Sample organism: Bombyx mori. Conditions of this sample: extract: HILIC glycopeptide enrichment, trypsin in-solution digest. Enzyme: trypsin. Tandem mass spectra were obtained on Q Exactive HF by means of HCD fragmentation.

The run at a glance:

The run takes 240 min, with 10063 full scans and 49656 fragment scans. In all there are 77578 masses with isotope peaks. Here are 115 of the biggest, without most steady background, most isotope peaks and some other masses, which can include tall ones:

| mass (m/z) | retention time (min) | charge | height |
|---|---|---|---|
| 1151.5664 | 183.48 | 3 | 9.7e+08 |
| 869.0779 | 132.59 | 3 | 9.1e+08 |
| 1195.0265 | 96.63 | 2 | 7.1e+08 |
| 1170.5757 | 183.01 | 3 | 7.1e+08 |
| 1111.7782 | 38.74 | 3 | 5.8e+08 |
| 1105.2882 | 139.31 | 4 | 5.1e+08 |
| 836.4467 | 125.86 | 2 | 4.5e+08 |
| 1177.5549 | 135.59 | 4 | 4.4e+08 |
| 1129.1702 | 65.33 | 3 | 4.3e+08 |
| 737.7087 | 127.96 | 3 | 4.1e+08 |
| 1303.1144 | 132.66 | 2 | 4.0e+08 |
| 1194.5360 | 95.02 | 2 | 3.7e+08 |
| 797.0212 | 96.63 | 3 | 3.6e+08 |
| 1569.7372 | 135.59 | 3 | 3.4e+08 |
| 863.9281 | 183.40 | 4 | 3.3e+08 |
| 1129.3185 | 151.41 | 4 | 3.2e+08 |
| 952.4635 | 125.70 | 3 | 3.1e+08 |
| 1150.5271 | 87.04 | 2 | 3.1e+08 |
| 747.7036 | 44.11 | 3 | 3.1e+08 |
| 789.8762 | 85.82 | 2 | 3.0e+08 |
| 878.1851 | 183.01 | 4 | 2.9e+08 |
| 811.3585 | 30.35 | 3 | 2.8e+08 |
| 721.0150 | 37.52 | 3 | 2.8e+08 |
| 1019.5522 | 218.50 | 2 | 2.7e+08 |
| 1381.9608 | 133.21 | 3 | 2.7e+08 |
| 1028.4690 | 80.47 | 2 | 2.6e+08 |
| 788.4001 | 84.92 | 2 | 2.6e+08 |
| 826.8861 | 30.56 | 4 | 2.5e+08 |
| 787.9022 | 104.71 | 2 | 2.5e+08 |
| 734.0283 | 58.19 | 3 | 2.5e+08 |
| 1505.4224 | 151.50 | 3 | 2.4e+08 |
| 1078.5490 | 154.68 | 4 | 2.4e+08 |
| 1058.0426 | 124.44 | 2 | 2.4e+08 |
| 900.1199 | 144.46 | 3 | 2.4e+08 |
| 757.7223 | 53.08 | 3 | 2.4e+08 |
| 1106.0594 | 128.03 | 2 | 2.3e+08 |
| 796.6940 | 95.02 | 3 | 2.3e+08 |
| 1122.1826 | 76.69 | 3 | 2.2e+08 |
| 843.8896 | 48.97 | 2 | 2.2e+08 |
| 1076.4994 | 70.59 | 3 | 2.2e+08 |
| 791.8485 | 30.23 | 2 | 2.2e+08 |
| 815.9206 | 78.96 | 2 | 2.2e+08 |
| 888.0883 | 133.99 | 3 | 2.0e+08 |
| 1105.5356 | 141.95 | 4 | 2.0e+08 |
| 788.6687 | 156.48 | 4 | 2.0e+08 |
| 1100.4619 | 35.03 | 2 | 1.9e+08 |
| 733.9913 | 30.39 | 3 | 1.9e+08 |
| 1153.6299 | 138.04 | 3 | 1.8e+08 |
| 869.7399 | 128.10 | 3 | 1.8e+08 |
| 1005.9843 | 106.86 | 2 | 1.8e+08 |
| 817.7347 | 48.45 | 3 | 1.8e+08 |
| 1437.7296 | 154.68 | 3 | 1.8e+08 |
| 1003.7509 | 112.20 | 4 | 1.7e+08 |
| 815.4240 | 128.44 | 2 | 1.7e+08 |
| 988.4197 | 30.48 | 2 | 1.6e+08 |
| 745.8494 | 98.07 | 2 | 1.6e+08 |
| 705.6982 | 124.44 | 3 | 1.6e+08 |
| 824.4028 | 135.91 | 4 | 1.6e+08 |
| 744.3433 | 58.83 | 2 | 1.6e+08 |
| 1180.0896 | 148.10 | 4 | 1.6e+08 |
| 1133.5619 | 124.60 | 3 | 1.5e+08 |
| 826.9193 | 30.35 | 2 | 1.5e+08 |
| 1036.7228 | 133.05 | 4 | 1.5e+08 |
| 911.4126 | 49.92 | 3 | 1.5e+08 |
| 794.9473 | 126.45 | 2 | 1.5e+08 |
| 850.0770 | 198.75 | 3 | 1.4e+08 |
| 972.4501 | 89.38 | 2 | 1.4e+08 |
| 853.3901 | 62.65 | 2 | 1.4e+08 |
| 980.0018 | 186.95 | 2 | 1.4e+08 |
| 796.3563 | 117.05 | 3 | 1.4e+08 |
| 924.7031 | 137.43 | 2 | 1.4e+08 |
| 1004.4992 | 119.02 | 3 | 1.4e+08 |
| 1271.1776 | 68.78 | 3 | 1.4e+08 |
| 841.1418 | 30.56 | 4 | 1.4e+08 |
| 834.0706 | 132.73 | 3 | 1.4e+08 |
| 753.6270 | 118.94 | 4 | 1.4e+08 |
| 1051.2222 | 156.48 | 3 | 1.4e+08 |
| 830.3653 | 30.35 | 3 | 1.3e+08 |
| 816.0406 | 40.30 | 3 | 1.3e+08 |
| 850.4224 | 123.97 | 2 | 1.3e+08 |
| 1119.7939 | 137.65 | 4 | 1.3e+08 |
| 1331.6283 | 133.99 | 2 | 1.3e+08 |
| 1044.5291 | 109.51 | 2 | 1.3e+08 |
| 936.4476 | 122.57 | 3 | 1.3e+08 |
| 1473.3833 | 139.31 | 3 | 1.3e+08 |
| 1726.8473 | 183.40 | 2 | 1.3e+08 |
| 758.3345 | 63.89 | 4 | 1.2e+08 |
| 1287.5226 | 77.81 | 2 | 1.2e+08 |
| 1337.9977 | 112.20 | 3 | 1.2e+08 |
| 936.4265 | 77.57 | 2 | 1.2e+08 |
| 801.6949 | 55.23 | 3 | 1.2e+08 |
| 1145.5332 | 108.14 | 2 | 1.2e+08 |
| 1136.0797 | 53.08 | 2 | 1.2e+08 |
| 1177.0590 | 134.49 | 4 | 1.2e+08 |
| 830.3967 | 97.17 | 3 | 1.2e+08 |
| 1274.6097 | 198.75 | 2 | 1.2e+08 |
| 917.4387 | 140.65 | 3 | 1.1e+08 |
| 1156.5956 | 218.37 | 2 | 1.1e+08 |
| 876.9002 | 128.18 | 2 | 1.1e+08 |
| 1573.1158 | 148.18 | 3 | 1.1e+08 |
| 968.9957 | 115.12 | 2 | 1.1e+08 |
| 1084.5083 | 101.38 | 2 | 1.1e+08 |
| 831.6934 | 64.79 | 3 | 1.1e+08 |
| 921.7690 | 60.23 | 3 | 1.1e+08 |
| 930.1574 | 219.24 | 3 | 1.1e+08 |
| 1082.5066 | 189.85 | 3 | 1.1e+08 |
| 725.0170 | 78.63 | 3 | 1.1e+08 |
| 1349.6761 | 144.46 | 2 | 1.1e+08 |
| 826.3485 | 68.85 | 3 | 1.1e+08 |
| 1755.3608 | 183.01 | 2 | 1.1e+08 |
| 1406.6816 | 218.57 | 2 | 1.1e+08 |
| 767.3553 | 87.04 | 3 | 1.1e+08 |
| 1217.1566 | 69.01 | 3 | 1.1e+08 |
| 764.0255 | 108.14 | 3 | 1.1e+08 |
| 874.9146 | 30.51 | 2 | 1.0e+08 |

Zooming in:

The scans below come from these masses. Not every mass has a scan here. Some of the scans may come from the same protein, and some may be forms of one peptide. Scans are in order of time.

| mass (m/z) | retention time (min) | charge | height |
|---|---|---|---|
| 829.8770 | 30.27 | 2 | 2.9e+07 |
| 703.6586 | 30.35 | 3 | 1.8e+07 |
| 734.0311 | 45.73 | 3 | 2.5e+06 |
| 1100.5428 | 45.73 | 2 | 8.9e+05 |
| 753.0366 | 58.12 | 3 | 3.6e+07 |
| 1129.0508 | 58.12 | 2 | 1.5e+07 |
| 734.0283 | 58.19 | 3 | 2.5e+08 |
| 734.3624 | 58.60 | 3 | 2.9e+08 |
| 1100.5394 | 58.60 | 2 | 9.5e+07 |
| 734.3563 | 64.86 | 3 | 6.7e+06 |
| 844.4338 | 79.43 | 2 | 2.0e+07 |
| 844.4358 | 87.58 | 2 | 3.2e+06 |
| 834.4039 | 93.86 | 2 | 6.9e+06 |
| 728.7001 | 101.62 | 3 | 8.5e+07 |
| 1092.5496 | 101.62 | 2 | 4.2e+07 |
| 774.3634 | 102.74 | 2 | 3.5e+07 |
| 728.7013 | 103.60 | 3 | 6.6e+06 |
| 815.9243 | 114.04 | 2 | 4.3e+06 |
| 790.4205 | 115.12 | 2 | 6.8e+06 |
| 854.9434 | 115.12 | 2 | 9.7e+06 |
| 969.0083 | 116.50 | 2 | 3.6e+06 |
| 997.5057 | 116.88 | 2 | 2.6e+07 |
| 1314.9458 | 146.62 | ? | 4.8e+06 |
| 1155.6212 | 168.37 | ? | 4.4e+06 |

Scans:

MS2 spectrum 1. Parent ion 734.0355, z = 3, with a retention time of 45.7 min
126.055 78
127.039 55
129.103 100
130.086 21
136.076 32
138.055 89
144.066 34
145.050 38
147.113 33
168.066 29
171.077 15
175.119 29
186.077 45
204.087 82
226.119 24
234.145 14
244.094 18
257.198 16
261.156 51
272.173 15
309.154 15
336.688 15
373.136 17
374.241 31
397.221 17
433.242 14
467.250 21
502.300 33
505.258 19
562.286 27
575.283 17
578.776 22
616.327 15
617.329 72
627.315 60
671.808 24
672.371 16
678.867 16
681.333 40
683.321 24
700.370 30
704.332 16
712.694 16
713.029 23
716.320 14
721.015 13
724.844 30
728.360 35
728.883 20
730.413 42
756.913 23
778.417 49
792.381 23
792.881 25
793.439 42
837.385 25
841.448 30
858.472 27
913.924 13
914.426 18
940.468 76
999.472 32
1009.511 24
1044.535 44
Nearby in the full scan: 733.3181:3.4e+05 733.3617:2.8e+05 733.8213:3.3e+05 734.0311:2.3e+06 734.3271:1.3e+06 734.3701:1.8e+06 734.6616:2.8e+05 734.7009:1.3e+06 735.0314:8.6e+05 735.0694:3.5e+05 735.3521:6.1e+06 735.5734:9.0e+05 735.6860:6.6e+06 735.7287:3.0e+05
Plausible peptides: {"KKHNDAVSEM(ox)GEQLDQLNK": "99%"}
Annotation: {"147.113": "y1", "261.156": "y2", "374.241": "y3", "502.300": "y4", "617.329": "y5", "730.413": "y6", "858.472": "y7", "1044.535": "y9", "704.332": "y12^2", "257.198": "b2", "129.103": "b2^2", "793.439": "b7", "397.221": "b7^2", "1009.511": "b9", "505.258": "b9^2", "578.776": "b10^2", "671.808": "b12^2", "792.381": "b14^2", "913.924": "b16^2", "130.086": "y1-NH3", "841.448": "y7-NH3", "712.694": "prec-CH4SO^3", "728.360": "prec-NH3^3", "713.029": "prec-CH4SO^3+i", "792.881": "b14^2+i", "914.426": "b16^2+i"}

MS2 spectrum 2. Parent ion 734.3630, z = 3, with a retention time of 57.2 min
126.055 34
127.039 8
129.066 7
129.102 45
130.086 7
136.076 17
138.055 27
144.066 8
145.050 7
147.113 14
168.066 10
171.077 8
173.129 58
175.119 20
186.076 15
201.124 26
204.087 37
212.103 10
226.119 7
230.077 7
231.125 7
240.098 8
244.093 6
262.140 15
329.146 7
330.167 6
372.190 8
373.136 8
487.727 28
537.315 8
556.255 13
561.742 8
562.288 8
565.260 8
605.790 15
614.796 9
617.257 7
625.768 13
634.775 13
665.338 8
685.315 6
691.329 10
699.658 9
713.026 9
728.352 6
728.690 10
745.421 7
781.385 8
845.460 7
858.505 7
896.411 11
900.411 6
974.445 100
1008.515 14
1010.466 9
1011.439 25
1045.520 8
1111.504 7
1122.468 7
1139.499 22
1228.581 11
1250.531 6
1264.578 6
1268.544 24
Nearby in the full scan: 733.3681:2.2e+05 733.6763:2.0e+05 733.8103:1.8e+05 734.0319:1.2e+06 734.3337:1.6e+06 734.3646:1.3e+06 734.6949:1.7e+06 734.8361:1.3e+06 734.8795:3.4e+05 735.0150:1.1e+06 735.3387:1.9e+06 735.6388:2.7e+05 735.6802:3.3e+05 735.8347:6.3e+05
Compared with scan 1, this peptide measures about 0.98 Da heavier. Shared peaks include that scan's b2^2 and y1. Shifted by that mass: that scan's y2 to 262.140, y9 to 1045.520.
Plausible peptides: {"KKHNDAVSEM(ox)GEQLDQLN(deam)K": "60%"}
Annotation: {"147.113": "y1", "262.140": "y2", "1045.520": "y9", "129.102": "b2^2", "130.086": "y1-NH3", "1139.499": "b10-NH3", "713.026": "prec-CH4SO^3", "728.352": "prec-H2O^3", "728.690": "prec-NH3^3"}

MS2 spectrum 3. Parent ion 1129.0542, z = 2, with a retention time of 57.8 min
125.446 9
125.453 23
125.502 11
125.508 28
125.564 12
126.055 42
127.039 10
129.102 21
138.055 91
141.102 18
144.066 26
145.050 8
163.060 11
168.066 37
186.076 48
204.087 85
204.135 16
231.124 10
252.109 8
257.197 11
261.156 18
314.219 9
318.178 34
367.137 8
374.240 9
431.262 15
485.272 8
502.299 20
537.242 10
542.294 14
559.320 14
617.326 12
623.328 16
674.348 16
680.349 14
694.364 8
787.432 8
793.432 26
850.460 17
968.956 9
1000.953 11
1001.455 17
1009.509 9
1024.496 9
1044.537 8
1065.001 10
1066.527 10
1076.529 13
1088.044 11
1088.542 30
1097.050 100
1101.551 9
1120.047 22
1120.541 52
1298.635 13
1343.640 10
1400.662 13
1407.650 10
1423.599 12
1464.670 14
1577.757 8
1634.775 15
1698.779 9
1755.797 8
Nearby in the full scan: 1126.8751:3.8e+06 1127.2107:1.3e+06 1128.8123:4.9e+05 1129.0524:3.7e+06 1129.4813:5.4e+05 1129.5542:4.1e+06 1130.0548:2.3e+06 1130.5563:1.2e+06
Plausible peptides: {"KKHNDAVSEM(ox)GEQLDQLNK(cam)": "50%", "KKHNDAVSEM(ox)GEQLD(cam)QLNK": "25%"}
Annotation for the first candidate: {"204.135": "y1", "318.178": "y2", "431.262": "y3", "559.320": "y4", "674.348": "y5", "787.432": "y6", "1044.537": "y8", "1101.551": "y9", "1464.670": "y12", "1634.775": "y14", "1000.953": "y17^2", "1065.001": "y18^2", "257.197": "b2", "623.328": "b5", "694.364": "b6", "793.432": "b7", "1009.509": "b9", "1698.779": "b15", "542.294": "y4-NH3", "1400.662": "y12-CH4SO", "968.956": "y17-CH4SO^2", "1097.050": "prec-CH4SO^2", "1120.047": "prec-H2O^2", "1120.541": "prec-NH3^2", "367.137": "internal HND", "1001.455": "y17^2+i"}

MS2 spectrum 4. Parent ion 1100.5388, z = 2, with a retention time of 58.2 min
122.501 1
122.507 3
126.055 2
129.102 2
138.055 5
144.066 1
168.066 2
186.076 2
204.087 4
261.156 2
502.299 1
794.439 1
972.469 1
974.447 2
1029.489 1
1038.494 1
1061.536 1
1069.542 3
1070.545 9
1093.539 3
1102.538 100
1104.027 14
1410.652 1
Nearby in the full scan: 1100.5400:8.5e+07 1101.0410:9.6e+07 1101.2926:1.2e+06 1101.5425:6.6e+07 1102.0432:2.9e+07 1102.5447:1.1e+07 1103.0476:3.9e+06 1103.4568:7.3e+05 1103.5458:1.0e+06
Plausible peptides: {"KKHNDAVSEM(ox)GEQLDQLNK": "60%"}
Annotation: {"261.156": "y2", "502.299": "y4", "129.102": "y1-H2O"}

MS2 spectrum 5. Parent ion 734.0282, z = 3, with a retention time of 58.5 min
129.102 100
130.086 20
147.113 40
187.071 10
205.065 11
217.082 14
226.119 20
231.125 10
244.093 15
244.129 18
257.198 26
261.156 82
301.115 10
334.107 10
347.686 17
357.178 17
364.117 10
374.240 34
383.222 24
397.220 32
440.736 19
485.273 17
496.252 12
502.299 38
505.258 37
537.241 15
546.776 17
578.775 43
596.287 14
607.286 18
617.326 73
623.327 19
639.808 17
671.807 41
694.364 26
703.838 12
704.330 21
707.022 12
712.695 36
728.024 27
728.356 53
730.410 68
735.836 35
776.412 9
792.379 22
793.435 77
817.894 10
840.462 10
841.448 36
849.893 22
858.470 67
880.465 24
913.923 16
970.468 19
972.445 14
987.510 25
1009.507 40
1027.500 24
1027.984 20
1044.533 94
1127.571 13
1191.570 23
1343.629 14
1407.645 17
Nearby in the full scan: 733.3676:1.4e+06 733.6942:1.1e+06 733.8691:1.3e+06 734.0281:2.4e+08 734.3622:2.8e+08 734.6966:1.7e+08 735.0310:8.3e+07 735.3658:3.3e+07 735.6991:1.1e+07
The same precursor as scan 1, but 13 min later. Shared peaks include scan 1's y2, y3, y4, y5, y6, y7, y9 and y12^2.
Plausible peptides: {"KKHNDAVSEM(ox)GEQLDQLNK": "99%"}
Annotation: {"147.113": "y1", "261.156": "y2", "374.240": "y3", "502.299": "y4", "617.326": "y5", "730.410": "y6", "858.470": "y7", "987.510": "y8", "1044.533": "y9", "1191.570": "y10", "596.287": "y10^2", "1407.645": "y12", "704.330": "y12^2", "972.445": "y17^2", "257.198": "b2", "129.102": "b2^2", "623.327": "b5", "694.364": "b6", "347.686": "b6^2", "793.435": "b7", "397.220": "b7^2", "880.465": "b8", "440.736": "b8^2", "1009.507": "b9", "505.258": "b9^2", "578.775": "b10^2", "607.286": "b11^2", "671.807": "b12^2", "735.836": "b13^2", "792.379": "b14^2", "849.893": "b15^2", "913.923": "b16^2", "970.468": "b17^2", "130.086": "y1-NH3", "244.129": "y2-NH3", "485.273": "y4-NH3", "840.462": "y7-H2O", "841.448": "y7-NH3", "1127.571": "y10-CH4SO", "1027.984": "y18-NH3^2", "776.412": "b7-NH3", "496.252": "b9-H2O^2", "712.695": "prec-CH4SO^3", "728.024": "prec-H2O^3", "728.356": "prec-NH3^3", "187.071": "internal DA", "205.065": "internal M(ox)G", "217.082": "internal SE", "244.093": "internal DQ", "301.115": "internal NDA", "334.107": "internal EM(ox)G", "357.178": "internal QLD", "364.117": "internal SEM(ox)"}

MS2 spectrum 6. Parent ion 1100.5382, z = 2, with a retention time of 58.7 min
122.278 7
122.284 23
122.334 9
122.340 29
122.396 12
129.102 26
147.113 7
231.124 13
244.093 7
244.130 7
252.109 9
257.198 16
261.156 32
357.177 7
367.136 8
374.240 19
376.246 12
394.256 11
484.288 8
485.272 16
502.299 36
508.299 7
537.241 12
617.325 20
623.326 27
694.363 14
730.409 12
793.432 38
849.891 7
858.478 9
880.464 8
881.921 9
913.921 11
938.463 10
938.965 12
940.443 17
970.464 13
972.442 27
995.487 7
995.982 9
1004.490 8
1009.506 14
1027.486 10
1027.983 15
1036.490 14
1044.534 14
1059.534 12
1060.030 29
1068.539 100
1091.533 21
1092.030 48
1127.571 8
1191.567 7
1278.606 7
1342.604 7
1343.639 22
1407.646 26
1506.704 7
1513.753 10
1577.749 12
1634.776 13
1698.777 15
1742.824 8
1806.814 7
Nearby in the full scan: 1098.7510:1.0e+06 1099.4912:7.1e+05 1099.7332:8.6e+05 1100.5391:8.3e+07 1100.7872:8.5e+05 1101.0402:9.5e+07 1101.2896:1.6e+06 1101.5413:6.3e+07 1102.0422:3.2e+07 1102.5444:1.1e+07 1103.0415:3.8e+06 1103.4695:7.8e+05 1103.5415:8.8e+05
The same neutral mass as scan 5, in a different charge state and at about the same time. Shared peaks include scan 5's y3, y4, y5, y6, y9, y10, y12 and y17^2.
Plausible peptides: {"KKHNDAVSEM(ox)GEQLDQLNK": "99%"}
Annotation: {"147.113": "y1", "261.156": "y2", "374.240": "y3", "502.299": "y4", "617.325": "y5", "730.409": "y6", "1044.534": "y9", "1191.567": "y10", "1407.646": "y12", "1506.704": "y13", "1577.749": "y14", "1806.814": "y16", "972.442": "y17^2", "1036.490": "y18^2", "257.198": "b2", "394.256": "b3", "508.299": "b4", "623.326": "b5", "694.363": "b6", "793.432": "b7", "880.464": "b8", "1009.506": "b9", "1342.604": "b12", "1698.777": "b15", "849.891": "b15^2", "913.921": "b16^2", "970.464": "b17^2", "1027.486": "b18^2", "129.102": "y1-H2O", "244.130": "y2-NH3", "484.288": "y4-H2O", "485.272": "y4-NH3", "1127.571": "y10-CH4SO", "1343.639": "y12-CH4SO", "1513.753": "y14-CH4SO", "1742.824": "y16-CH4SO", "940.443": "y17-CH4SO^2", "1004.490": "y18-CH4SO^2", "1027.983": "y18-NH3^2", "376.246": "b3-H2O", "1278.606": "b12-CH4SO", "1634.776": "b15-CH4SO", "1068.539": "prec-CH4SO^2", "1091.533": "prec-H2O^2", "1092.030": "prec-NH3^2", "244.093": "internal DQ", "252.109": "internal HN", "357.177": "internal QLD", "367.136": "internal HND"}

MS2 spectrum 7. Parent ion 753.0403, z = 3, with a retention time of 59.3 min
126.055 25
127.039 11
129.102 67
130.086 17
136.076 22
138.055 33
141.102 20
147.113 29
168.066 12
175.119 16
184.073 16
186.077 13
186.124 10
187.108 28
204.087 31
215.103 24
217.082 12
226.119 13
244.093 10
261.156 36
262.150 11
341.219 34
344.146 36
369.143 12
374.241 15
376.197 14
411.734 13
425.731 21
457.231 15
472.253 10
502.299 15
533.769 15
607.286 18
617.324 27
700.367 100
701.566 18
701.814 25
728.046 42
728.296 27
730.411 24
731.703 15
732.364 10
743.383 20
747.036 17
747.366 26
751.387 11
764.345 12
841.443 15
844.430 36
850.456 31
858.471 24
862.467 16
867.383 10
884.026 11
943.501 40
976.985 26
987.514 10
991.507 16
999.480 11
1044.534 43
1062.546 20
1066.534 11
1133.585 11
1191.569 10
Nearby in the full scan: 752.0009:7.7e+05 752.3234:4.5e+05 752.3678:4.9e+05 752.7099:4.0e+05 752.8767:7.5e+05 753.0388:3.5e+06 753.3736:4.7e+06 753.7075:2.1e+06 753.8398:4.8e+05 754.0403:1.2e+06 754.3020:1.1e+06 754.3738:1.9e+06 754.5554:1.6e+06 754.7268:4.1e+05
Against scan 1, this peptide measures about 57.01 Da heavier. The peaks in common include scan 1's y1, y2, y3, y4, y5, y6, y7 and y9. Moved by the same mass, divided by the ion's charge: that scan's b7 to 850.456, b7^2 to 425.731, b9 to 1066.534, b9^2 to 533.769, b10^2 to 607.286.
Plausible peptides: {"(cam)-KKHNDAVSEM(ox)GEQLDQLNK": "60%", "KKH(cam)NDAVSEM(ox)GEQLDQLNK": "5%"}
Annotation for the first candidate: {"147.113": "y1", "261.156": "y2", "374.241": "y3", "502.299": "y4", "617.324": "y5", "730.411": "y6", "858.471": "y7", "987.514": "y8", "1044.534": "y9", "1191.569": "y10", "186.124": "b1", "751.387": "b6", "376.197": "b6^2", "850.456": "b7", "425.731": "b7^2", "1066.534": "b9", "533.769": "b9^2", "607.286": "b10^2", "764.345": "b13^2", "129.102": "y1-H2O", "130.086": "y1-NH3", "841.443": "y7-NH3", "731.703": "prec-CH4SO^3", "747.036": "prec-H2O^3", "747.366": "prec-NH3^3"}

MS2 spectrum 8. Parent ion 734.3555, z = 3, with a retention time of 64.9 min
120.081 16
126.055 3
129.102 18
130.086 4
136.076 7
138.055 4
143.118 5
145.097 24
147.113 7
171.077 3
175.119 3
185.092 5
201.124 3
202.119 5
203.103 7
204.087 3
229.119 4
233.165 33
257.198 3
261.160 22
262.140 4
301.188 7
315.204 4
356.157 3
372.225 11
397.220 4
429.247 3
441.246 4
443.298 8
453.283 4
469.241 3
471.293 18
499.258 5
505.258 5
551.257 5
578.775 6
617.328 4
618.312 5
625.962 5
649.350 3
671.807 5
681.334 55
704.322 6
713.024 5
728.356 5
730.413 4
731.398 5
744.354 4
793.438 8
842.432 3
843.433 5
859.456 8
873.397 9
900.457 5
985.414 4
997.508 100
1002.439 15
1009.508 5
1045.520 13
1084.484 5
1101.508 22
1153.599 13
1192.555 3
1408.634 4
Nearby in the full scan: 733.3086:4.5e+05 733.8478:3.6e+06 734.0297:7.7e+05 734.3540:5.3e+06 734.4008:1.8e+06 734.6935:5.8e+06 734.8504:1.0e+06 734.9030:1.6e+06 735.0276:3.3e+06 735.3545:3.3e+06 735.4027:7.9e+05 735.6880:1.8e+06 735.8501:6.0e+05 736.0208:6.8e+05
Compared with scan 1, the neutral mass is about 0.96 Da heavier. Shared peaks include scan 1's b2^2, b7, b7^2, b9, b9^2, b10^2, b12^2 and y1.
Plausible peptides: {"KKHNDAVSEM(ox)GEQLDQLN(deam)K": "85%", "KKHNDAVSEM(ox)GEQLDQ(deam)LNK": "10%"}
Annotation for the first candidate: {"147.113": "y1", "262.140": "y2", "618.312": "y5", "731.398": "y6", "859.456": "y7", "1045.520": "y9", "1192.555": "y10", "1408.634": "y12", "257.198": "b2", "129.102": "b2^2", "793.438": "b7", "397.220": "b7^2", "1009.508": "b9", "505.258": "b9^2", "578.775": "b10^2", "671.807": "b12^2", "130.086": "y1-NH3", "842.432": "y7-NH3", "713.024": "prec-CH4SO^3", "728.356": "prec-H2O^3"}

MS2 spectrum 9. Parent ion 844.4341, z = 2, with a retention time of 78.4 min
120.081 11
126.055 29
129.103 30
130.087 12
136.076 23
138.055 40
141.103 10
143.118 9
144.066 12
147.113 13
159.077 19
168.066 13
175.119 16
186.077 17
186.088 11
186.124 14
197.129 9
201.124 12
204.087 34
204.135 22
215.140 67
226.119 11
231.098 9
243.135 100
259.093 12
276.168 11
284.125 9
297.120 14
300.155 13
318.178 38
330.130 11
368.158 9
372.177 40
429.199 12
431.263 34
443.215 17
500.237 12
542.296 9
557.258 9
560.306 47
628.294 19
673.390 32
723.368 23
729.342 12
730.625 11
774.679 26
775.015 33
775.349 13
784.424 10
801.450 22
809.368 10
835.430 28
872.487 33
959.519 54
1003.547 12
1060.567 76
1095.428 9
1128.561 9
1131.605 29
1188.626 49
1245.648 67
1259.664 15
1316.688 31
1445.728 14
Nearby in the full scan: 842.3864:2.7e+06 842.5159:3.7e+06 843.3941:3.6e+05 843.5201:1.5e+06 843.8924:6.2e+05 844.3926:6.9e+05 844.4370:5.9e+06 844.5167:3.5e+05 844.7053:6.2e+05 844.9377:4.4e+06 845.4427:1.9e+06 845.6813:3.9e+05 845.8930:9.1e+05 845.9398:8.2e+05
Plausible peptides: unknown

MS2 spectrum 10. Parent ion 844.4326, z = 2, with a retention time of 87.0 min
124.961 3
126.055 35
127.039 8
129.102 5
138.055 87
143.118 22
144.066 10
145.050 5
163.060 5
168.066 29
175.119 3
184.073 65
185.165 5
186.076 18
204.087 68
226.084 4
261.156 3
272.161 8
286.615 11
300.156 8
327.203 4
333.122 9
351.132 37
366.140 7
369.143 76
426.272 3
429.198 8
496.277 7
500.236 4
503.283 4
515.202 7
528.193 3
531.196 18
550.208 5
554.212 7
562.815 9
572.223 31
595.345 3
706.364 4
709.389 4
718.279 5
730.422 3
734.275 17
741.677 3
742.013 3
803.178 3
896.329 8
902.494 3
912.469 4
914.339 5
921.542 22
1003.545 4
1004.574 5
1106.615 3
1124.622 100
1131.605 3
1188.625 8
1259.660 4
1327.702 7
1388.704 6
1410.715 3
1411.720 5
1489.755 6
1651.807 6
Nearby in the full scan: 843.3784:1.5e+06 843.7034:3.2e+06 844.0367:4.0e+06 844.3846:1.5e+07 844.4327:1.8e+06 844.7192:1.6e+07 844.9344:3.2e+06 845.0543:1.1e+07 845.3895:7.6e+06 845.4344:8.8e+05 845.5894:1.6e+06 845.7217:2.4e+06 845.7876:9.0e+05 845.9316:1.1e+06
Plausible peptides: {"(cam)-LEEAGGATSAQIELNK": "40%"}
Annotation: {"261.156": "y2", "503.283": "y4", "902.494": "y8", "1003.545": "y9", "1131.605": "y11", "1188.625": "y12", "1259.660": "y13", "1388.704": "y14", "300.156": "b2", "429.198": "b3", "500.236": "b4", "129.102": "y1-H2O", "143.118": "a1", "272.161": "a2"}

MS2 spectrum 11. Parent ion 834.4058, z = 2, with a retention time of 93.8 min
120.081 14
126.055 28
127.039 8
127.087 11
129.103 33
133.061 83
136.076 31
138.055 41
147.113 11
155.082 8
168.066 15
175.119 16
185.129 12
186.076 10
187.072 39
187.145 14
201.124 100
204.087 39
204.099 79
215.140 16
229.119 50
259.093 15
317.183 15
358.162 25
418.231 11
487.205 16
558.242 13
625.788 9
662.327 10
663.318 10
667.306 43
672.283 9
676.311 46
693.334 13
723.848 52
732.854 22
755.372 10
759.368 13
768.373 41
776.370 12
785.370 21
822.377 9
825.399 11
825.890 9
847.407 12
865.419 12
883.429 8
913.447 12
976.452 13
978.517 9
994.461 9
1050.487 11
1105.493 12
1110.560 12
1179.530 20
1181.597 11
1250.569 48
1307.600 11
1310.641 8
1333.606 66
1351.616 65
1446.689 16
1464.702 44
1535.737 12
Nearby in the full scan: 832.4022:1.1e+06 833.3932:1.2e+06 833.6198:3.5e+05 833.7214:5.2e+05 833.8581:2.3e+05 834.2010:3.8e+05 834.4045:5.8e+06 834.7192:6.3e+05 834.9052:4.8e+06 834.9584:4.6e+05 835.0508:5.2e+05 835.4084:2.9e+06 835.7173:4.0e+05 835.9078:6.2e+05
Plausible peptides: {"DLEEANIQHEATLAN": "99%"}
Annotation: {"133.061": "y1", "204.099": "y2", "317.183": "y3", "418.231": "y4", "755.372": "y7", "883.429": "y8", "1110.560": "y10", "1181.597": "y11", "1310.641": "y12", "229.119": "b2", "358.162": "b3", "487.205": "b4", "558.242": "b5", "672.283": "b6", "785.370": "b7", "1050.487": "b9", "1179.530": "b10", "1250.569": "b11", "625.788": "b11^2", "1351.616": "b12", "676.311": "b12^2", "1464.702": "b13", "732.854": "b13^2", "1535.737": "b14", "768.373": "b14^2", "187.072": "y2-NH3", "865.419": "y8-H2O", "1333.606": "b12-H2O", "667.306": "b12-H2O^2", "1446.689": "b13-H2O", "723.848": "b13-H2O^2", "759.368": "b14-H2O^2", "201.124": "a2", "825.399": "prec-H2O^2", "825.890": "prec-NH3^2", "185.129": "internal LA", "187.145": "internal TL-CO", "215.140": "internal TL", "259.093": "internal EE"}

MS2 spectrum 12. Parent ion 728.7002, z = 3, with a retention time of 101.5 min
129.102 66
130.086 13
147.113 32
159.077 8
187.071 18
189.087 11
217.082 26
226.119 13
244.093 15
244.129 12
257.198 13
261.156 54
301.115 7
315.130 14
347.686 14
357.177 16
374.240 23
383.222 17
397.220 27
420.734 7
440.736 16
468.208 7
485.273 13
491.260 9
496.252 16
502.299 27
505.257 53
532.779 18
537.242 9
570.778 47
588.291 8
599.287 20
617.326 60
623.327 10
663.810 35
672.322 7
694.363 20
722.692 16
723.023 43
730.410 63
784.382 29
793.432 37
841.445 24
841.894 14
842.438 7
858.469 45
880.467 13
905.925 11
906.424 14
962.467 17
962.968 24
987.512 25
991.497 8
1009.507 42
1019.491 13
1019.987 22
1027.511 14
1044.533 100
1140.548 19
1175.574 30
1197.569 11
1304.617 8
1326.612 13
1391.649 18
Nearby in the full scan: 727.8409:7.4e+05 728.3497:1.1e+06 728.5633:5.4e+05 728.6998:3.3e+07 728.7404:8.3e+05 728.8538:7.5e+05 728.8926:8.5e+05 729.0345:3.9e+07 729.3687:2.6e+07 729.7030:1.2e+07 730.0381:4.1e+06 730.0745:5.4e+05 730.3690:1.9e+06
Against scan 6, this peptide measures about 15.98 Da lighter. The peaks in common include scan 6's b9, y1, y2, y3, y4, y5, y6 and y9. Moved by the same mass, divided by the ion's charge: scan 6's b12 to 1326.612, b15^2 to 841.894, b16^2 to 905.925, b17^2 to 962.467, b18^2 to 1019.491.
Plausible peptides: {"KKHNDAVSEMGEQLDQLNK": "99%"}
Annotation: {"147.113": "y1", "261.156": "y2", "374.240": "y3", "502.299": "y4", "617.326": "y5", "730.410": "y6", "858.469": "y7", "987.512": "y8", "1044.533": "y9", "1175.574": "y10", "588.291": "y10^2", "1304.617": "y11", "1391.649": "y12", "257.198": "b2", "129.102": "b2^2", "623.327": "b5", "694.363": "b6", "347.686": "b6^2", "793.432": "b7", "397.220": "b7^2", "880.467": "b8", "440.736": "b8^2", "1009.507": "b9", "505.257": "b9^2", "1140.548": "b10", "570.778": "b10^2", "1197.569": "b11", "599.287": "b11^2", "1326.612": "b12", "663.810": "b12^2", "784.382": "b14^2", "841.894": "b15^2", "905.925": "b16^2", "962.467": "b17^2", "1019.491": "b18^2", "130.086": "y1-NH3", "244.129": "y2-NH3", "485.273": "y4-NH3", "841.445": "y7-NH3", "420.734": "y7-H2O^2", "1027.511": "y9-NH3", "1019.987": "y18-NH3^2", "991.497": "b9-H2O", "496.252": "b9-H2O^2", "722.692": "prec-H2O^3", "723.023": "prec-NH3^3", "159.077": "internal DA-CO", "187.071": "internal DA", "189.087": "internal SE-CO", "217.082": "internal SE", "244.093": "internal DQ", "301.115": "internal NDA", "315.130": "internal GEQ", "357.177": "internal QLD", "906.424": "b16^2+i", "962.968": "b17^2+i"}

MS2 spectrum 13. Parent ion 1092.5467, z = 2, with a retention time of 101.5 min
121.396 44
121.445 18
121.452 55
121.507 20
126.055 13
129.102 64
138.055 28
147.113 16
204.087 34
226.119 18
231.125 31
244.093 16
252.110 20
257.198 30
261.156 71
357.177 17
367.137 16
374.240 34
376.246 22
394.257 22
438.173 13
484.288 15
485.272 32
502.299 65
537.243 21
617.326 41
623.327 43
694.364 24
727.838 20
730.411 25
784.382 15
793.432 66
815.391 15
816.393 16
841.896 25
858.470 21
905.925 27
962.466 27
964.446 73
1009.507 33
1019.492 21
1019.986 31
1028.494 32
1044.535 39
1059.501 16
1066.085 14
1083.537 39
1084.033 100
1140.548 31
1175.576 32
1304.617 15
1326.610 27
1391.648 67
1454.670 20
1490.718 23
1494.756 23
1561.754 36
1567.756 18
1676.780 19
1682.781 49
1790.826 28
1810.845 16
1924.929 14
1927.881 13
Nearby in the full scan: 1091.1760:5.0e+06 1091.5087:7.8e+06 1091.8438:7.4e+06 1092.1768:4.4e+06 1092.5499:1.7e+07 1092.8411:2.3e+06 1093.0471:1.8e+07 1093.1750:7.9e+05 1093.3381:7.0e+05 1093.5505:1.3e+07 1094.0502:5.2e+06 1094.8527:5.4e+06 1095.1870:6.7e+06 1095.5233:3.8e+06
The same neutral mass as scan 12, in a different charge state and at about the same time. Recurring here: scan 12's y4, y5, y6, y7, y9, y10, y11 and y12.
Plausible peptides: {"KKHNDAVSEMGEQLDQLNK": "99%"}
Annotation: {"147.113": "y1", "261.156": "y2", "374.240": "y3", "502.299": "y4", "617.326": "y5", "730.411": "y6", "858.470": "y7", "1044.535": "y9", "1175.576": "y10", "1304.617": "y11", "1391.648": "y12", "1490.718": "y13", "1561.754": "y14", "1676.780": "y15", "1790.826": "y16", "1927.881": "y17", "964.446": "y17^2", "1028.494": "y18^2", "257.198": "b2", "394.257": "b3", "623.327": "b5", "694.364": "b6", "793.432": "b7", "1009.507": "b9", "1140.548": "b10", "1326.610": "b12", "1454.670": "b13", "727.838": "b13^2", "1567.756": "b14", "784.382": "b14^2", "1682.781": "b15", "841.896": "b15^2", "1810.845": "b16", "905.925": "b16^2", "962.466": "b17^2", "1019.492": "b18^2", "129.102": "y1-H2O", "484.288": "y4-H2O", "485.272": "y4-NH3", "1019.986": "y18-NH3^2", "376.246": "b3-H2O", "1083.537": "prec-H2O^2", "1084.033": "prec-NH3^2", "244.093": "internal DQ", "252.110": "internal HN", "357.177": "internal QLD", "367.137": "internal HND", "438.173": "internal HNDA"}

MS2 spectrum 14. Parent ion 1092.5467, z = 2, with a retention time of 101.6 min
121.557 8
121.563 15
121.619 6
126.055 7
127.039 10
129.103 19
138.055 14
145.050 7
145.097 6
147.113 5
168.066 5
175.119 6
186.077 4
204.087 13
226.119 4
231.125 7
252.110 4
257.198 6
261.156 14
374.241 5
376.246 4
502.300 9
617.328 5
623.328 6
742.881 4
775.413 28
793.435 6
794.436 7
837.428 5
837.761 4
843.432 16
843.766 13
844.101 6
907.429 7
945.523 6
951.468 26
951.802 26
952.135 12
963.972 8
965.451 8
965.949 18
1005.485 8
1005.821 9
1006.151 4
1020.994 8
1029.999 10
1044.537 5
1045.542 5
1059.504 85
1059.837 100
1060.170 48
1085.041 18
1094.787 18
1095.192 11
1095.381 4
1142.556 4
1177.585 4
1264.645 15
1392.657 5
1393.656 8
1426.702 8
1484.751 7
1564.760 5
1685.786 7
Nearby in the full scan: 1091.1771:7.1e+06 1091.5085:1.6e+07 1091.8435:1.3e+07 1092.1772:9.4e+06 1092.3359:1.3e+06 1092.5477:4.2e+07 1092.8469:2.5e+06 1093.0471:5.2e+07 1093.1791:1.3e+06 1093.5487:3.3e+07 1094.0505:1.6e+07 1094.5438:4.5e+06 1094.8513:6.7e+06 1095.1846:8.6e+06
The same precursor as scan 13 and at about the same time. Shared peaks include scan 13's b5, b7, y1, y2, y3, y4, y5 and y9.
Plausible peptides: {"KKHNDAVSEMGEQLDQLNK": "90%"}
Annotation: {"147.113": "y1", "261.156": "y2", "374.241": "y3", "502.300": "y4", "617.328": "y5", "1044.537": "y9", "257.198": "b2", "623.328": "b5", "793.435": "b7", "129.103": "y1-H2O", "376.246": "b3-H2O", "1045.542": "y9+i"}

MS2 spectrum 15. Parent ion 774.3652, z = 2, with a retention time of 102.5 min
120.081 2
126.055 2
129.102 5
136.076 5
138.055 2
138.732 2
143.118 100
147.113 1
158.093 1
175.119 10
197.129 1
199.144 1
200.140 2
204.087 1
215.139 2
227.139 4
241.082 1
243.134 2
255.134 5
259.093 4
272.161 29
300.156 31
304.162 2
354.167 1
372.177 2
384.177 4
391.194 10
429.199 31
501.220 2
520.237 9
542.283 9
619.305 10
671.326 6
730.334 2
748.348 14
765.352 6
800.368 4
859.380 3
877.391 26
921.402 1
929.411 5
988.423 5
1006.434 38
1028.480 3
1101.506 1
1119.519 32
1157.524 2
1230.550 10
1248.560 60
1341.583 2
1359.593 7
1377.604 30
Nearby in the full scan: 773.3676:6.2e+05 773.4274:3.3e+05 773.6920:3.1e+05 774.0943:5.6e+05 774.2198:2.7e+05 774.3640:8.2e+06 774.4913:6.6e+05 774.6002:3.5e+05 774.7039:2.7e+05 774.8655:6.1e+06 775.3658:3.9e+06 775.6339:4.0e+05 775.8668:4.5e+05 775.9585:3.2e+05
Plausible peptides: {"(cam)-IEELEEEVESER": "80%"}
Annotation: {"175.119": "y1", "304.162": "y2", "391.194": "y3", "520.237": "y4", "619.305": "y5", "748.348": "y6", "877.391": "y7", "1006.434": "y8", "1119.519": "y9", "1248.560": "y10", "1377.604": "y11", "300.156": "b2", "429.199": "b3", "542.283": "b4", "671.326": "b5", "800.368": "b6", "929.411": "b7", "1028.480": "b8", "1157.524": "b9", "158.093": "y1-NH3", "730.334": "y6-H2O", "859.380": "y7-H2O", "988.423": "y8-H2O", "1101.506": "y9-H2O", "1230.550": "y10-H2O", "1359.593": "y11-H2O", "143.118": "a1", "272.161": "a2", "765.352": "prec-H2O^2", "215.139": "internal EL-CO", "241.082": "internal EE-H2O", "243.134": "internal EL", "259.093": "internal EE", "354.167": "internal EEL-H2O", "372.177": "internal EEL", "501.220": "internal EELE"}

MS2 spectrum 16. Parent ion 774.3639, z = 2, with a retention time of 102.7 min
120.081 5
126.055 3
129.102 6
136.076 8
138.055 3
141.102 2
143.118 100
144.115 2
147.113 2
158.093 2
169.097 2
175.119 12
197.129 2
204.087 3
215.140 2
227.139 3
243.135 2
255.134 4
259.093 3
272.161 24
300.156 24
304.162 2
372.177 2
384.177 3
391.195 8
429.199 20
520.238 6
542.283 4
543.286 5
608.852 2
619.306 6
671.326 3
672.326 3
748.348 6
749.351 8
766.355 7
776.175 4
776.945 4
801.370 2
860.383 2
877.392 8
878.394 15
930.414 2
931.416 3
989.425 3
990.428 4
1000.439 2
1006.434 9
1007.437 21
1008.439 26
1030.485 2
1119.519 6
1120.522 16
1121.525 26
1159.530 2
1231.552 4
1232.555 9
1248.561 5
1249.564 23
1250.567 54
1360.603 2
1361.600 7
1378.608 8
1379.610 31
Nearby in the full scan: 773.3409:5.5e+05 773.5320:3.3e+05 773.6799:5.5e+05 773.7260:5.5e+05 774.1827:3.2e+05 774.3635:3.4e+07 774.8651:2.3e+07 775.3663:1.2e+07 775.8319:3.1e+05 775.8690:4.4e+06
Plausible peptides: {"(cam)-IEELEEEVESER": "70%"}
Annotation: {"175.119": "y1", "304.162": "y2", "391.195": "y3", "520.238": "y4", "619.306": "y5", "748.348": "y6", "877.392": "y7", "1006.434": "y8", "1119.519": "y9", "1248.561": "y10", "300.156": "b2", "429.199": "b3", "542.283": "b4", "671.326": "b5", "158.093": "y1-NH3", "143.118": "a1", "272.161": "a2", "215.140": "internal EL-CO", "243.135": "internal EL", "259.093": "internal EE", "372.177": "internal EEL"}

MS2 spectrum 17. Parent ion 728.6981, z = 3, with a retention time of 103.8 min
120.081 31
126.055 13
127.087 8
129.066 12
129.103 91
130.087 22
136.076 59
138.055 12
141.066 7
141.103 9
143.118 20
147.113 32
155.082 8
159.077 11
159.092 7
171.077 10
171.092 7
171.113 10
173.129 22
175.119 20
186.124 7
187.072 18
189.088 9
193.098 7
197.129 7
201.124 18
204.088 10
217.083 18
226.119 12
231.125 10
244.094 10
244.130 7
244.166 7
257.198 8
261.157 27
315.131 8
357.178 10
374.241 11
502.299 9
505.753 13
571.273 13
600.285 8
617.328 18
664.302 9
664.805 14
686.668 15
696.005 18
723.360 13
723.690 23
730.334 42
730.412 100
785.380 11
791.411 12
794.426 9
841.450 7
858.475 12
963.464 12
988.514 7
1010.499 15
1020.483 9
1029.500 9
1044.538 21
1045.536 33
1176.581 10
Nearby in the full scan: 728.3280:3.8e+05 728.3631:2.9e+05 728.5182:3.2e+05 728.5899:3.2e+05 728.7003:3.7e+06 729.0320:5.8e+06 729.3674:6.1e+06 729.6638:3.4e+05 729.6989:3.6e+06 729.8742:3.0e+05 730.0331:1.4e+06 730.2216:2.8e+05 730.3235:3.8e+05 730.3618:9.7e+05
Same precursor as scan 12, but 2 min later. Shared peaks include scan 12's y1, y2, y3, y4, y5, y6, y7 and y9.
Plausible peptides: {"KKHNDAVSEMGEQLDQLNK": "99%"}
Annotation: {"147.113": "y1", "261.157": "y2", "374.241": "y3", "502.299": "y4", "617.328": "y5", "730.412": "y6", "858.475": "y7", "1044.538": "y9", "257.198": "b2", "129.103": "b2^2", "130.087": "y1-NH3", "244.130": "y2-NH3", "841.450": "y7-NH3", "315.131": "internal GEQ", "357.178": "internal QLD"}

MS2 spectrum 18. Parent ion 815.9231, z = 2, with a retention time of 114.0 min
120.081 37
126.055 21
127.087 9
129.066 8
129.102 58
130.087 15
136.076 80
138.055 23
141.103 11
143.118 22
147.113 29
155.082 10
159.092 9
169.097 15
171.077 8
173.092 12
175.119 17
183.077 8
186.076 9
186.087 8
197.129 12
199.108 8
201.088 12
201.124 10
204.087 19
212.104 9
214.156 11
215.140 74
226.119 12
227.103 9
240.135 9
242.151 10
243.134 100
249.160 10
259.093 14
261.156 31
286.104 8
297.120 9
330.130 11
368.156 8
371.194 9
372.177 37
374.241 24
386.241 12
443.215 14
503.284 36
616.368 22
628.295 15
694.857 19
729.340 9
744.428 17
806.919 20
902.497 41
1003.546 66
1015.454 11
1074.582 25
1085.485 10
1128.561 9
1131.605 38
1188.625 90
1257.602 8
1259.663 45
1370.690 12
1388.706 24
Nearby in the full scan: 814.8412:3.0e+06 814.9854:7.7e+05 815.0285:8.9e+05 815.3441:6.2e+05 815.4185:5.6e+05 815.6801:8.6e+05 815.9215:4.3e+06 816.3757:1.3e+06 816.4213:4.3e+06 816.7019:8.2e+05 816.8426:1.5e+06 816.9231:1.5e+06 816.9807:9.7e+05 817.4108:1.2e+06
Plausible peptides: {"LEEAGGATSAQIELNK": "99%"}
Annotation: {"147.113": "y1", "261.156": "y2", "374.241": "y3", "503.284": "y4", "616.368": "y5", "744.428": "y6", "902.497": "y8", "1003.546": "y9", "1074.582": "y10", "1131.605": "y11", "1188.625": "y12", "1259.663": "y13", "1388.706": "y14", "694.857": "y14^2", "243.134": "b2", "372.177": "b3", "443.215": "b4", "628.295": "b7", "729.340": "b8", "1128.561": "b12", "1257.602": "b13", "1370.690": "b14", "129.102": "y1-H2O", "130.087": "y1-NH3", "215.140": "a2", "806.919": "prec-H2O^2", "129.066": "internal AG", "155.082": "internal AT-H2O", "173.092": "internal AT", "183.077": "internal EA-H2O", "186.087": "internal AGG", "201.088": "internal EA", "214.156": "internal QI-CO", "242.151": "internal QI", "259.093": "internal EE", "330.130": "internal EEA", "371.194": "internal QIE"}

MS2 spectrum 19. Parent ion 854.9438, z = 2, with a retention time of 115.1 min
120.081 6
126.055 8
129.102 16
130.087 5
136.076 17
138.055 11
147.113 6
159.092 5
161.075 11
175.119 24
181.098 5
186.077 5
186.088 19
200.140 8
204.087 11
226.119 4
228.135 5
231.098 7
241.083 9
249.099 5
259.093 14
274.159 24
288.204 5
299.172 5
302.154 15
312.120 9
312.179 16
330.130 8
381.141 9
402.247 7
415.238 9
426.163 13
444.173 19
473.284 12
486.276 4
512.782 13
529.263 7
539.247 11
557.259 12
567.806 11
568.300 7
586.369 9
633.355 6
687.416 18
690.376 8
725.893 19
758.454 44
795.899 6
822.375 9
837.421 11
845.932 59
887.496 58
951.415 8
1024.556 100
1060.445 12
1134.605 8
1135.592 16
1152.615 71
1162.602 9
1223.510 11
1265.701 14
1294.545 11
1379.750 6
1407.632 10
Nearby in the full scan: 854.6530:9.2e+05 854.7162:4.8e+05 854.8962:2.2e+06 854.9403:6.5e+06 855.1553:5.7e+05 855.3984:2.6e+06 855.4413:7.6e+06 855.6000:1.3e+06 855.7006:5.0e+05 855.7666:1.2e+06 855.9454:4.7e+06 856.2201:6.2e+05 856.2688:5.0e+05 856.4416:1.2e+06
Plausible peptides: {"EEANIQHEATLANLR": "99%"}
Annotation: {"175.119": "y1", "288.204": "y2", "402.247": "y3", "473.284": "y4", "586.369": "y5", "687.416": "y6", "758.454": "y7", "887.496": "y8", "1024.556": "y9", "512.782": "y9^2", "1152.615": "y10", "1265.701": "y11", "633.355": "y11^2", "1379.750": "y12", "690.376": "y12^2", "725.893": "y13^2", "259.093": "b2", "330.130": "b3", "444.173": "b4", "557.259": "b5", "822.375": "b7", "951.415": "b8", "1134.605": "y10-H2O", "1135.592": "y10-NH3", "567.806": "y10-H2O^2", "568.300": "y10-NH3^2", "241.083": "b2-H2O", "312.120": "b3-H2O", "426.163": "b4-H2O", "539.247": "b5-H2O", "231.098": "a2", "529.263": "a5", "845.932": "prec-H2O^2", "186.088": "internal AN", "200.140": "internal NI-CO", "228.135": "internal NI", "299.172": "internal ANI"}

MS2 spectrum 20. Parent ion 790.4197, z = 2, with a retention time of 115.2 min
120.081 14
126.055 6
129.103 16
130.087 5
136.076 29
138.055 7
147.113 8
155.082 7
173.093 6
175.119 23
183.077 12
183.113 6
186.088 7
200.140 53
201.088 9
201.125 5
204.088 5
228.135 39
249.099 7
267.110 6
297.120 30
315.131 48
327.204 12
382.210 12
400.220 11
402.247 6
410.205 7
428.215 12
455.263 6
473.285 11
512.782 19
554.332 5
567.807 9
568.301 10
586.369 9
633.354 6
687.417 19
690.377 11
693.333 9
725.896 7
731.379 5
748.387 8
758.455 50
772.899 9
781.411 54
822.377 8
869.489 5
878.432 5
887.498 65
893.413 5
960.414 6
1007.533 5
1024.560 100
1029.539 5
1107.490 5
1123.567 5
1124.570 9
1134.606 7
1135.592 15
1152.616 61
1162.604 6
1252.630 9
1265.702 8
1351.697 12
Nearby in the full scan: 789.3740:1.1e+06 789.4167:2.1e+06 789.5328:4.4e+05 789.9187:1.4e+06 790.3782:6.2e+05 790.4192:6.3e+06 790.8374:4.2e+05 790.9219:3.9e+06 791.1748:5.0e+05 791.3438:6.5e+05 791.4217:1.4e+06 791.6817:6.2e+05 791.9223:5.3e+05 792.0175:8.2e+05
Against scan 19, the neutral mass is about 129.05 Da lighter. The two peak together, so the shorter may have broken off the longer in the ion source. Shared peaks include scan 19's y8, y9, y9^2, y10, y11, y11^2, y12^2 and y13^2. Shifted by that mass: scan 19's b3 to 201.088 (b2 here), b4 to 315.131 (b3 here), b5 to 428.215 (b4 here), b7 to 693.333 (b6 here), b8 to 822.377 (b7 here).
Plausible peptides: {"EANIQHEATLANLR": "99%"}
Annotation: {"175.119": "y1", "402.247": "y3", "473.285": "y4", "586.369": "y5", "687.417": "y6", "758.455": "y7", "887.498": "y8", "1024.560": "y9", "512.782": "y9^2", "1152.616": "y10", "1265.702": "y11", "633.354": "y11^2", "690.377": "y12^2", "725.896": "y13^2", "201.088": "b2", "315.131": "b3", "428.215": "b4", "693.333": "b6", "822.377": "b7", "893.413": "b8", "869.489": "y8-H2O", "1007.533": "y9-NH3", "1134.606": "y10-H2O", "1135.592": "y10-NH3", "567.807": "y10-H2O^2", "568.301": "y10-NH3^2", "183.077": "b2-H2O", "297.120": "b3-H2O", "410.205": "b4-H2O", "173.093": "a2", "400.220": "a4", "781.411": "prec-H2O^2", "186.088": "internal AN", "200.140": "internal NI-CO", "228.135": "internal NI", "249.099": "internal HE-H2O", "267.110": "internal HE"}

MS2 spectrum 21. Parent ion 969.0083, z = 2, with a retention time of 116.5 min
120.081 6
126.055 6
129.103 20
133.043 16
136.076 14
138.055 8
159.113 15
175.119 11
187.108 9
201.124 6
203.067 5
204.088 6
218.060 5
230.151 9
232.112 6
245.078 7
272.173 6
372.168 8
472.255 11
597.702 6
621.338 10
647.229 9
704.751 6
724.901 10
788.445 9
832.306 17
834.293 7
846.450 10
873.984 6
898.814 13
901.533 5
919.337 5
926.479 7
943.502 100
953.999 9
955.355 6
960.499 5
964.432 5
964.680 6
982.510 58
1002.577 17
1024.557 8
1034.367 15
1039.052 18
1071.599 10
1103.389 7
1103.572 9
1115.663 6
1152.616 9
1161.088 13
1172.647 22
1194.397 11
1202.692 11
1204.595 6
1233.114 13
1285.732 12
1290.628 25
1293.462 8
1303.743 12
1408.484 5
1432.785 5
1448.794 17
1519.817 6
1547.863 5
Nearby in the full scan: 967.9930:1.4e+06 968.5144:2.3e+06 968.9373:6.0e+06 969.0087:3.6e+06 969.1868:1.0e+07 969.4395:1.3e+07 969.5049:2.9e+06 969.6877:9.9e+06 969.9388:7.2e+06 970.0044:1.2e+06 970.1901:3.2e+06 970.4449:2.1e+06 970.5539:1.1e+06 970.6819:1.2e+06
Plausible peptides: {"SVETSETSITITWTKPR selected as M+1": "90%"}
Annotation: {"175.119": "y1", "272.173": "y2", "788.445": "y6", "901.533": "y7", "1002.577": "y8", "1115.663": "y9", "1202.692": "y10", "1303.743": "y11", "1432.785": "y12", "1519.817": "y13", "187.108": "b2", "1285.732": "y11-H2O", "159.113": "a2"}
Apparently also in the isolation window: SFHC(cam)DGQSDC(cam)VDGSDEIGC(cam)AQVYITKPPQPSYVR, 4+, precursor 968.94. Ions: b3 372.168, y5 621.338, b5 647.229, b7 832.306, y7 846.450, b8 919.337, y8 943.502, b9 1034.367, y9 1071.599, y10 1172.647, b10 1194.397, b11 1293.462, y12 1448.794, y13 1547.863

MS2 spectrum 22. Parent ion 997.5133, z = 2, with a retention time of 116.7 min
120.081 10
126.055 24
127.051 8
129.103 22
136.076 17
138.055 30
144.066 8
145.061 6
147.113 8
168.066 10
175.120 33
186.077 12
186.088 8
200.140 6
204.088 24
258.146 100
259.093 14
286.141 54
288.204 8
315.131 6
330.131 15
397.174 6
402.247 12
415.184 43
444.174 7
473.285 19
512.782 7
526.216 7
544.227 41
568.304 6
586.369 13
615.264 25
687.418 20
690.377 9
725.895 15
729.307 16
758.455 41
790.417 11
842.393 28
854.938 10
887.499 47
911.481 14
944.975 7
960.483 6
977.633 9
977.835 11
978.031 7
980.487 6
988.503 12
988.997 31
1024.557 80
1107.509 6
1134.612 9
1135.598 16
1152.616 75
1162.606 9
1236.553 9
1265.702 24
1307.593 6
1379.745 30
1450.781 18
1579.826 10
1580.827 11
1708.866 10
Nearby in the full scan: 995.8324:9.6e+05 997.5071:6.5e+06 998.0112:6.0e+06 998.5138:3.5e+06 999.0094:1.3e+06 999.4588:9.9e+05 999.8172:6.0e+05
Compared with scan 19, the neutral mass is about 285.14 Da heavier. Recurring here: that scan's y8, y9, y9^2, y10, y11, y12, y12^2 and y13^2. Moved by the same mass: scan 19's b2 to 544.227 (b4 here), b3 to 615.264 (b5 here), b4 to 729.307 (b6 here), b5 to 842.393 (b7 here), b7 to 1107.509 (b9 here).
Plausible peptides: {"(cam)-DLEEANIQHEATLANLR": "85%"}
Annotation: {"175.120": "y1", "288.204": "y2", "402.247": "y3", "473.285": "y4", "586.369": "y5", "687.418": "y6", "758.455": "y7", "887.499": "y8", "1024.557": "y9", "512.782": "y9^2", "1152.616": "y10", "1265.702": "y11", "1379.745": "y12", "690.377": "y12^2", "1450.781": "y13", "725.895": "y13^2", "1579.826": "y14", "790.417": "y14^2", "1708.866": "y15", "854.938": "y15^2", "911.481": "y16^2", "286.141": "b2", "415.184": "b3", "544.227": "b4", "615.264": "b5", "729.307": "b6", "842.393": "b7", "1107.509": "b9", "1236.553": "b10", "1307.593": "b11", "1134.612": "y10-H2O", "1135.598": "y10-NH3", "568.304": "y10-NH3^2", "397.174": "b3-H2O", "526.216": "b4-H2O", "145.061": "a1", "258.146": "a2", "988.503": "prec-H2O^2", "988.997": "prec-NH3^2", "186.088": "internal AN", "259.093": "internal EE", "315.131": "internal EAN", "330.131": "internal EEA", "444.174": "internal EEAN", "1580.827": "y14+i"}

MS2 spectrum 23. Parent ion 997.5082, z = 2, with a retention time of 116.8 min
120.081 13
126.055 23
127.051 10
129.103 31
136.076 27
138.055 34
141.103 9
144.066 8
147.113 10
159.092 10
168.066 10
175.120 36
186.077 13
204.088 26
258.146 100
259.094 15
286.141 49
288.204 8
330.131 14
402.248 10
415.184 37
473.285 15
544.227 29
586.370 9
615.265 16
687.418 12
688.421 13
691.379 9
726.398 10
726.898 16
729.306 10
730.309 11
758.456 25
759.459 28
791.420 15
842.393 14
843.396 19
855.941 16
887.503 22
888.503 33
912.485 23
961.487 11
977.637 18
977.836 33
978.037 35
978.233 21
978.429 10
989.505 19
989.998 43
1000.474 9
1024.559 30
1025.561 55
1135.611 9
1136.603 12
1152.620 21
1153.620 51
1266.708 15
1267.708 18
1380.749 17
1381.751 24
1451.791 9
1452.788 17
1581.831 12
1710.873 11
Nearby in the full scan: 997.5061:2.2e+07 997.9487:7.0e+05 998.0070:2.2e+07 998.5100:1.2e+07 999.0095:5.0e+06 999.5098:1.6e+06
The same precursor as scan 22 and at about the same time. Recurring here: scan 22's y3, y4, y5, y6, y7, y8, y9 and y10.
Plausible peptides: {"(cam)-DLEEANIQHEATLANLR": "75%"}
Annotation: {"175.120": "y1", "288.204": "y2", "402.248": "y3", "473.285": "y4", "586.370": "y5", "687.418": "y6", "758.456": "y7", "887.503": "y8", "1024.559": "y9", "1152.620": "y10", "286.141": "b2", "415.184": "b3", "544.227": "b4", "615.265": "b5", "729.306": "b6", "842.393": "b7", "258.146": "a2", "330.131": "internal EEA"}

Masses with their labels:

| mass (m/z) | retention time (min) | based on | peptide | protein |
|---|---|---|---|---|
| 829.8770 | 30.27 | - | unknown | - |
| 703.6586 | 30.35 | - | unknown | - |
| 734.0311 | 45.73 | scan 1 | KKHNDAVSEM(ox)GEQLDQLNK | Myosin heavy chain, muscle (A0A8R2QYX1) |
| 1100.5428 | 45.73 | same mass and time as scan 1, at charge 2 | KKHNDAVSEM(ox)GEQLDQLNK | Myosin heavy chain, muscle (A0A8R2QYX1) |
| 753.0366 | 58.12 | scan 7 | (cam)-KKHNDAVSEM(ox)GEQLDQLNK (uncertain) | Myosin heavy chain, muscle (A0A8R2QYX1), if the peptide is right |
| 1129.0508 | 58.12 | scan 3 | KKHNDAVSEM(ox)GEQLDQLNK(cam) (only a guess) | Myosin heavy chain, muscle (A0A8R2QYX1), if the peptide is right |
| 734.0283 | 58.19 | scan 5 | KKHNDAVSEM(ox)GEQLDQLNK | Myosin heavy chain, muscle (A0A8R2QYX1) |
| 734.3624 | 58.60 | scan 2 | KKHNDAVSEM(ox)GEQLDQLN(deam)K (uncertain) | Myosin heavy chain, muscle (A0A8R2QYX1), if the peptide is right |
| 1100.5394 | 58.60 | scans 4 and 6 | KKHNDAVSEM(ox)GEQLDQLNK | Myosin heavy chain, muscle (A0A8R2QYX1) |
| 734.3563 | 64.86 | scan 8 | KKHNDAVSEM(ox)GEQLDQLN(deam)K (site uncertain) | Myosin heavy chain, muscle (A0A8R2QYX1) |
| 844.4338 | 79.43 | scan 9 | unknown | - |
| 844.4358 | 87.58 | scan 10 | (cam)-LEEAGGATSAQIELNK (only a guess) | Myosin heavy chain, muscle (A0A8R2QYX1), if the peptide is right |
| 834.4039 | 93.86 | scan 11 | DLEEANIQHEATLAN | Myosin heavy chain, muscle (A0A8R2QYX1) |
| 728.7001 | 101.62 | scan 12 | KKHNDAVSEMGEQLDQLNK | Myosin heavy chain, muscle (A0A8R2QYX1) |
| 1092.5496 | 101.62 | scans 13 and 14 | KKHNDAVSEMGEQLDQLNK | Myosin heavy chain, muscle (A0A8R2QYX1) |
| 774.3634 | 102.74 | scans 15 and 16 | (cam)-IEELEEEVESER (uncertain) | Myosin heavy chain, muscle (A0A8R2QYX1), if the peptide is right |
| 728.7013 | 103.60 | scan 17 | KKHNDAVSEMGEQLDQLNK | Myosin heavy chain, muscle (A0A8R2QYX1) |
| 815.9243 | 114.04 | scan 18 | LEEAGGATSAQIELNK | Myosin heavy chain, muscle (A0A8R2QYX1) |
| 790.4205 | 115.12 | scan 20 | EANIQHEATLANLR | Myosin heavy chain, muscle (A0A8R2QYX1) |
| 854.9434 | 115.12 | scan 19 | EEANIQHEATLANLR | Myosin heavy chain, muscle (A0A8R2QYX1) |
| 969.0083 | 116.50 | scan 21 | SVETSETSITITWTKPR selected as M+1 | Hemolin (A0A8R2M820) |
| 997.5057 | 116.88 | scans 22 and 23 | (cam)-DLEEANIQHEATLANLR | Myosin heavy chain, muscle (A0A8R2QYX1) |
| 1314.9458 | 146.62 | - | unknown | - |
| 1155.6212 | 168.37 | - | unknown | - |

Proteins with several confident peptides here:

- Scans 1, 5, 6, 8, 11, 12, 13, 14, 17, 18, 19, 20 and 22: 6 peptides of Myosin heavy chain, muscle (A0A8R2QYX1). These scans cover residues 1155-1170 and 1182-1217 of its 1967 residues. Scans 2, 3, 4, 7, 10, 15, 16 and 23 may belong here too.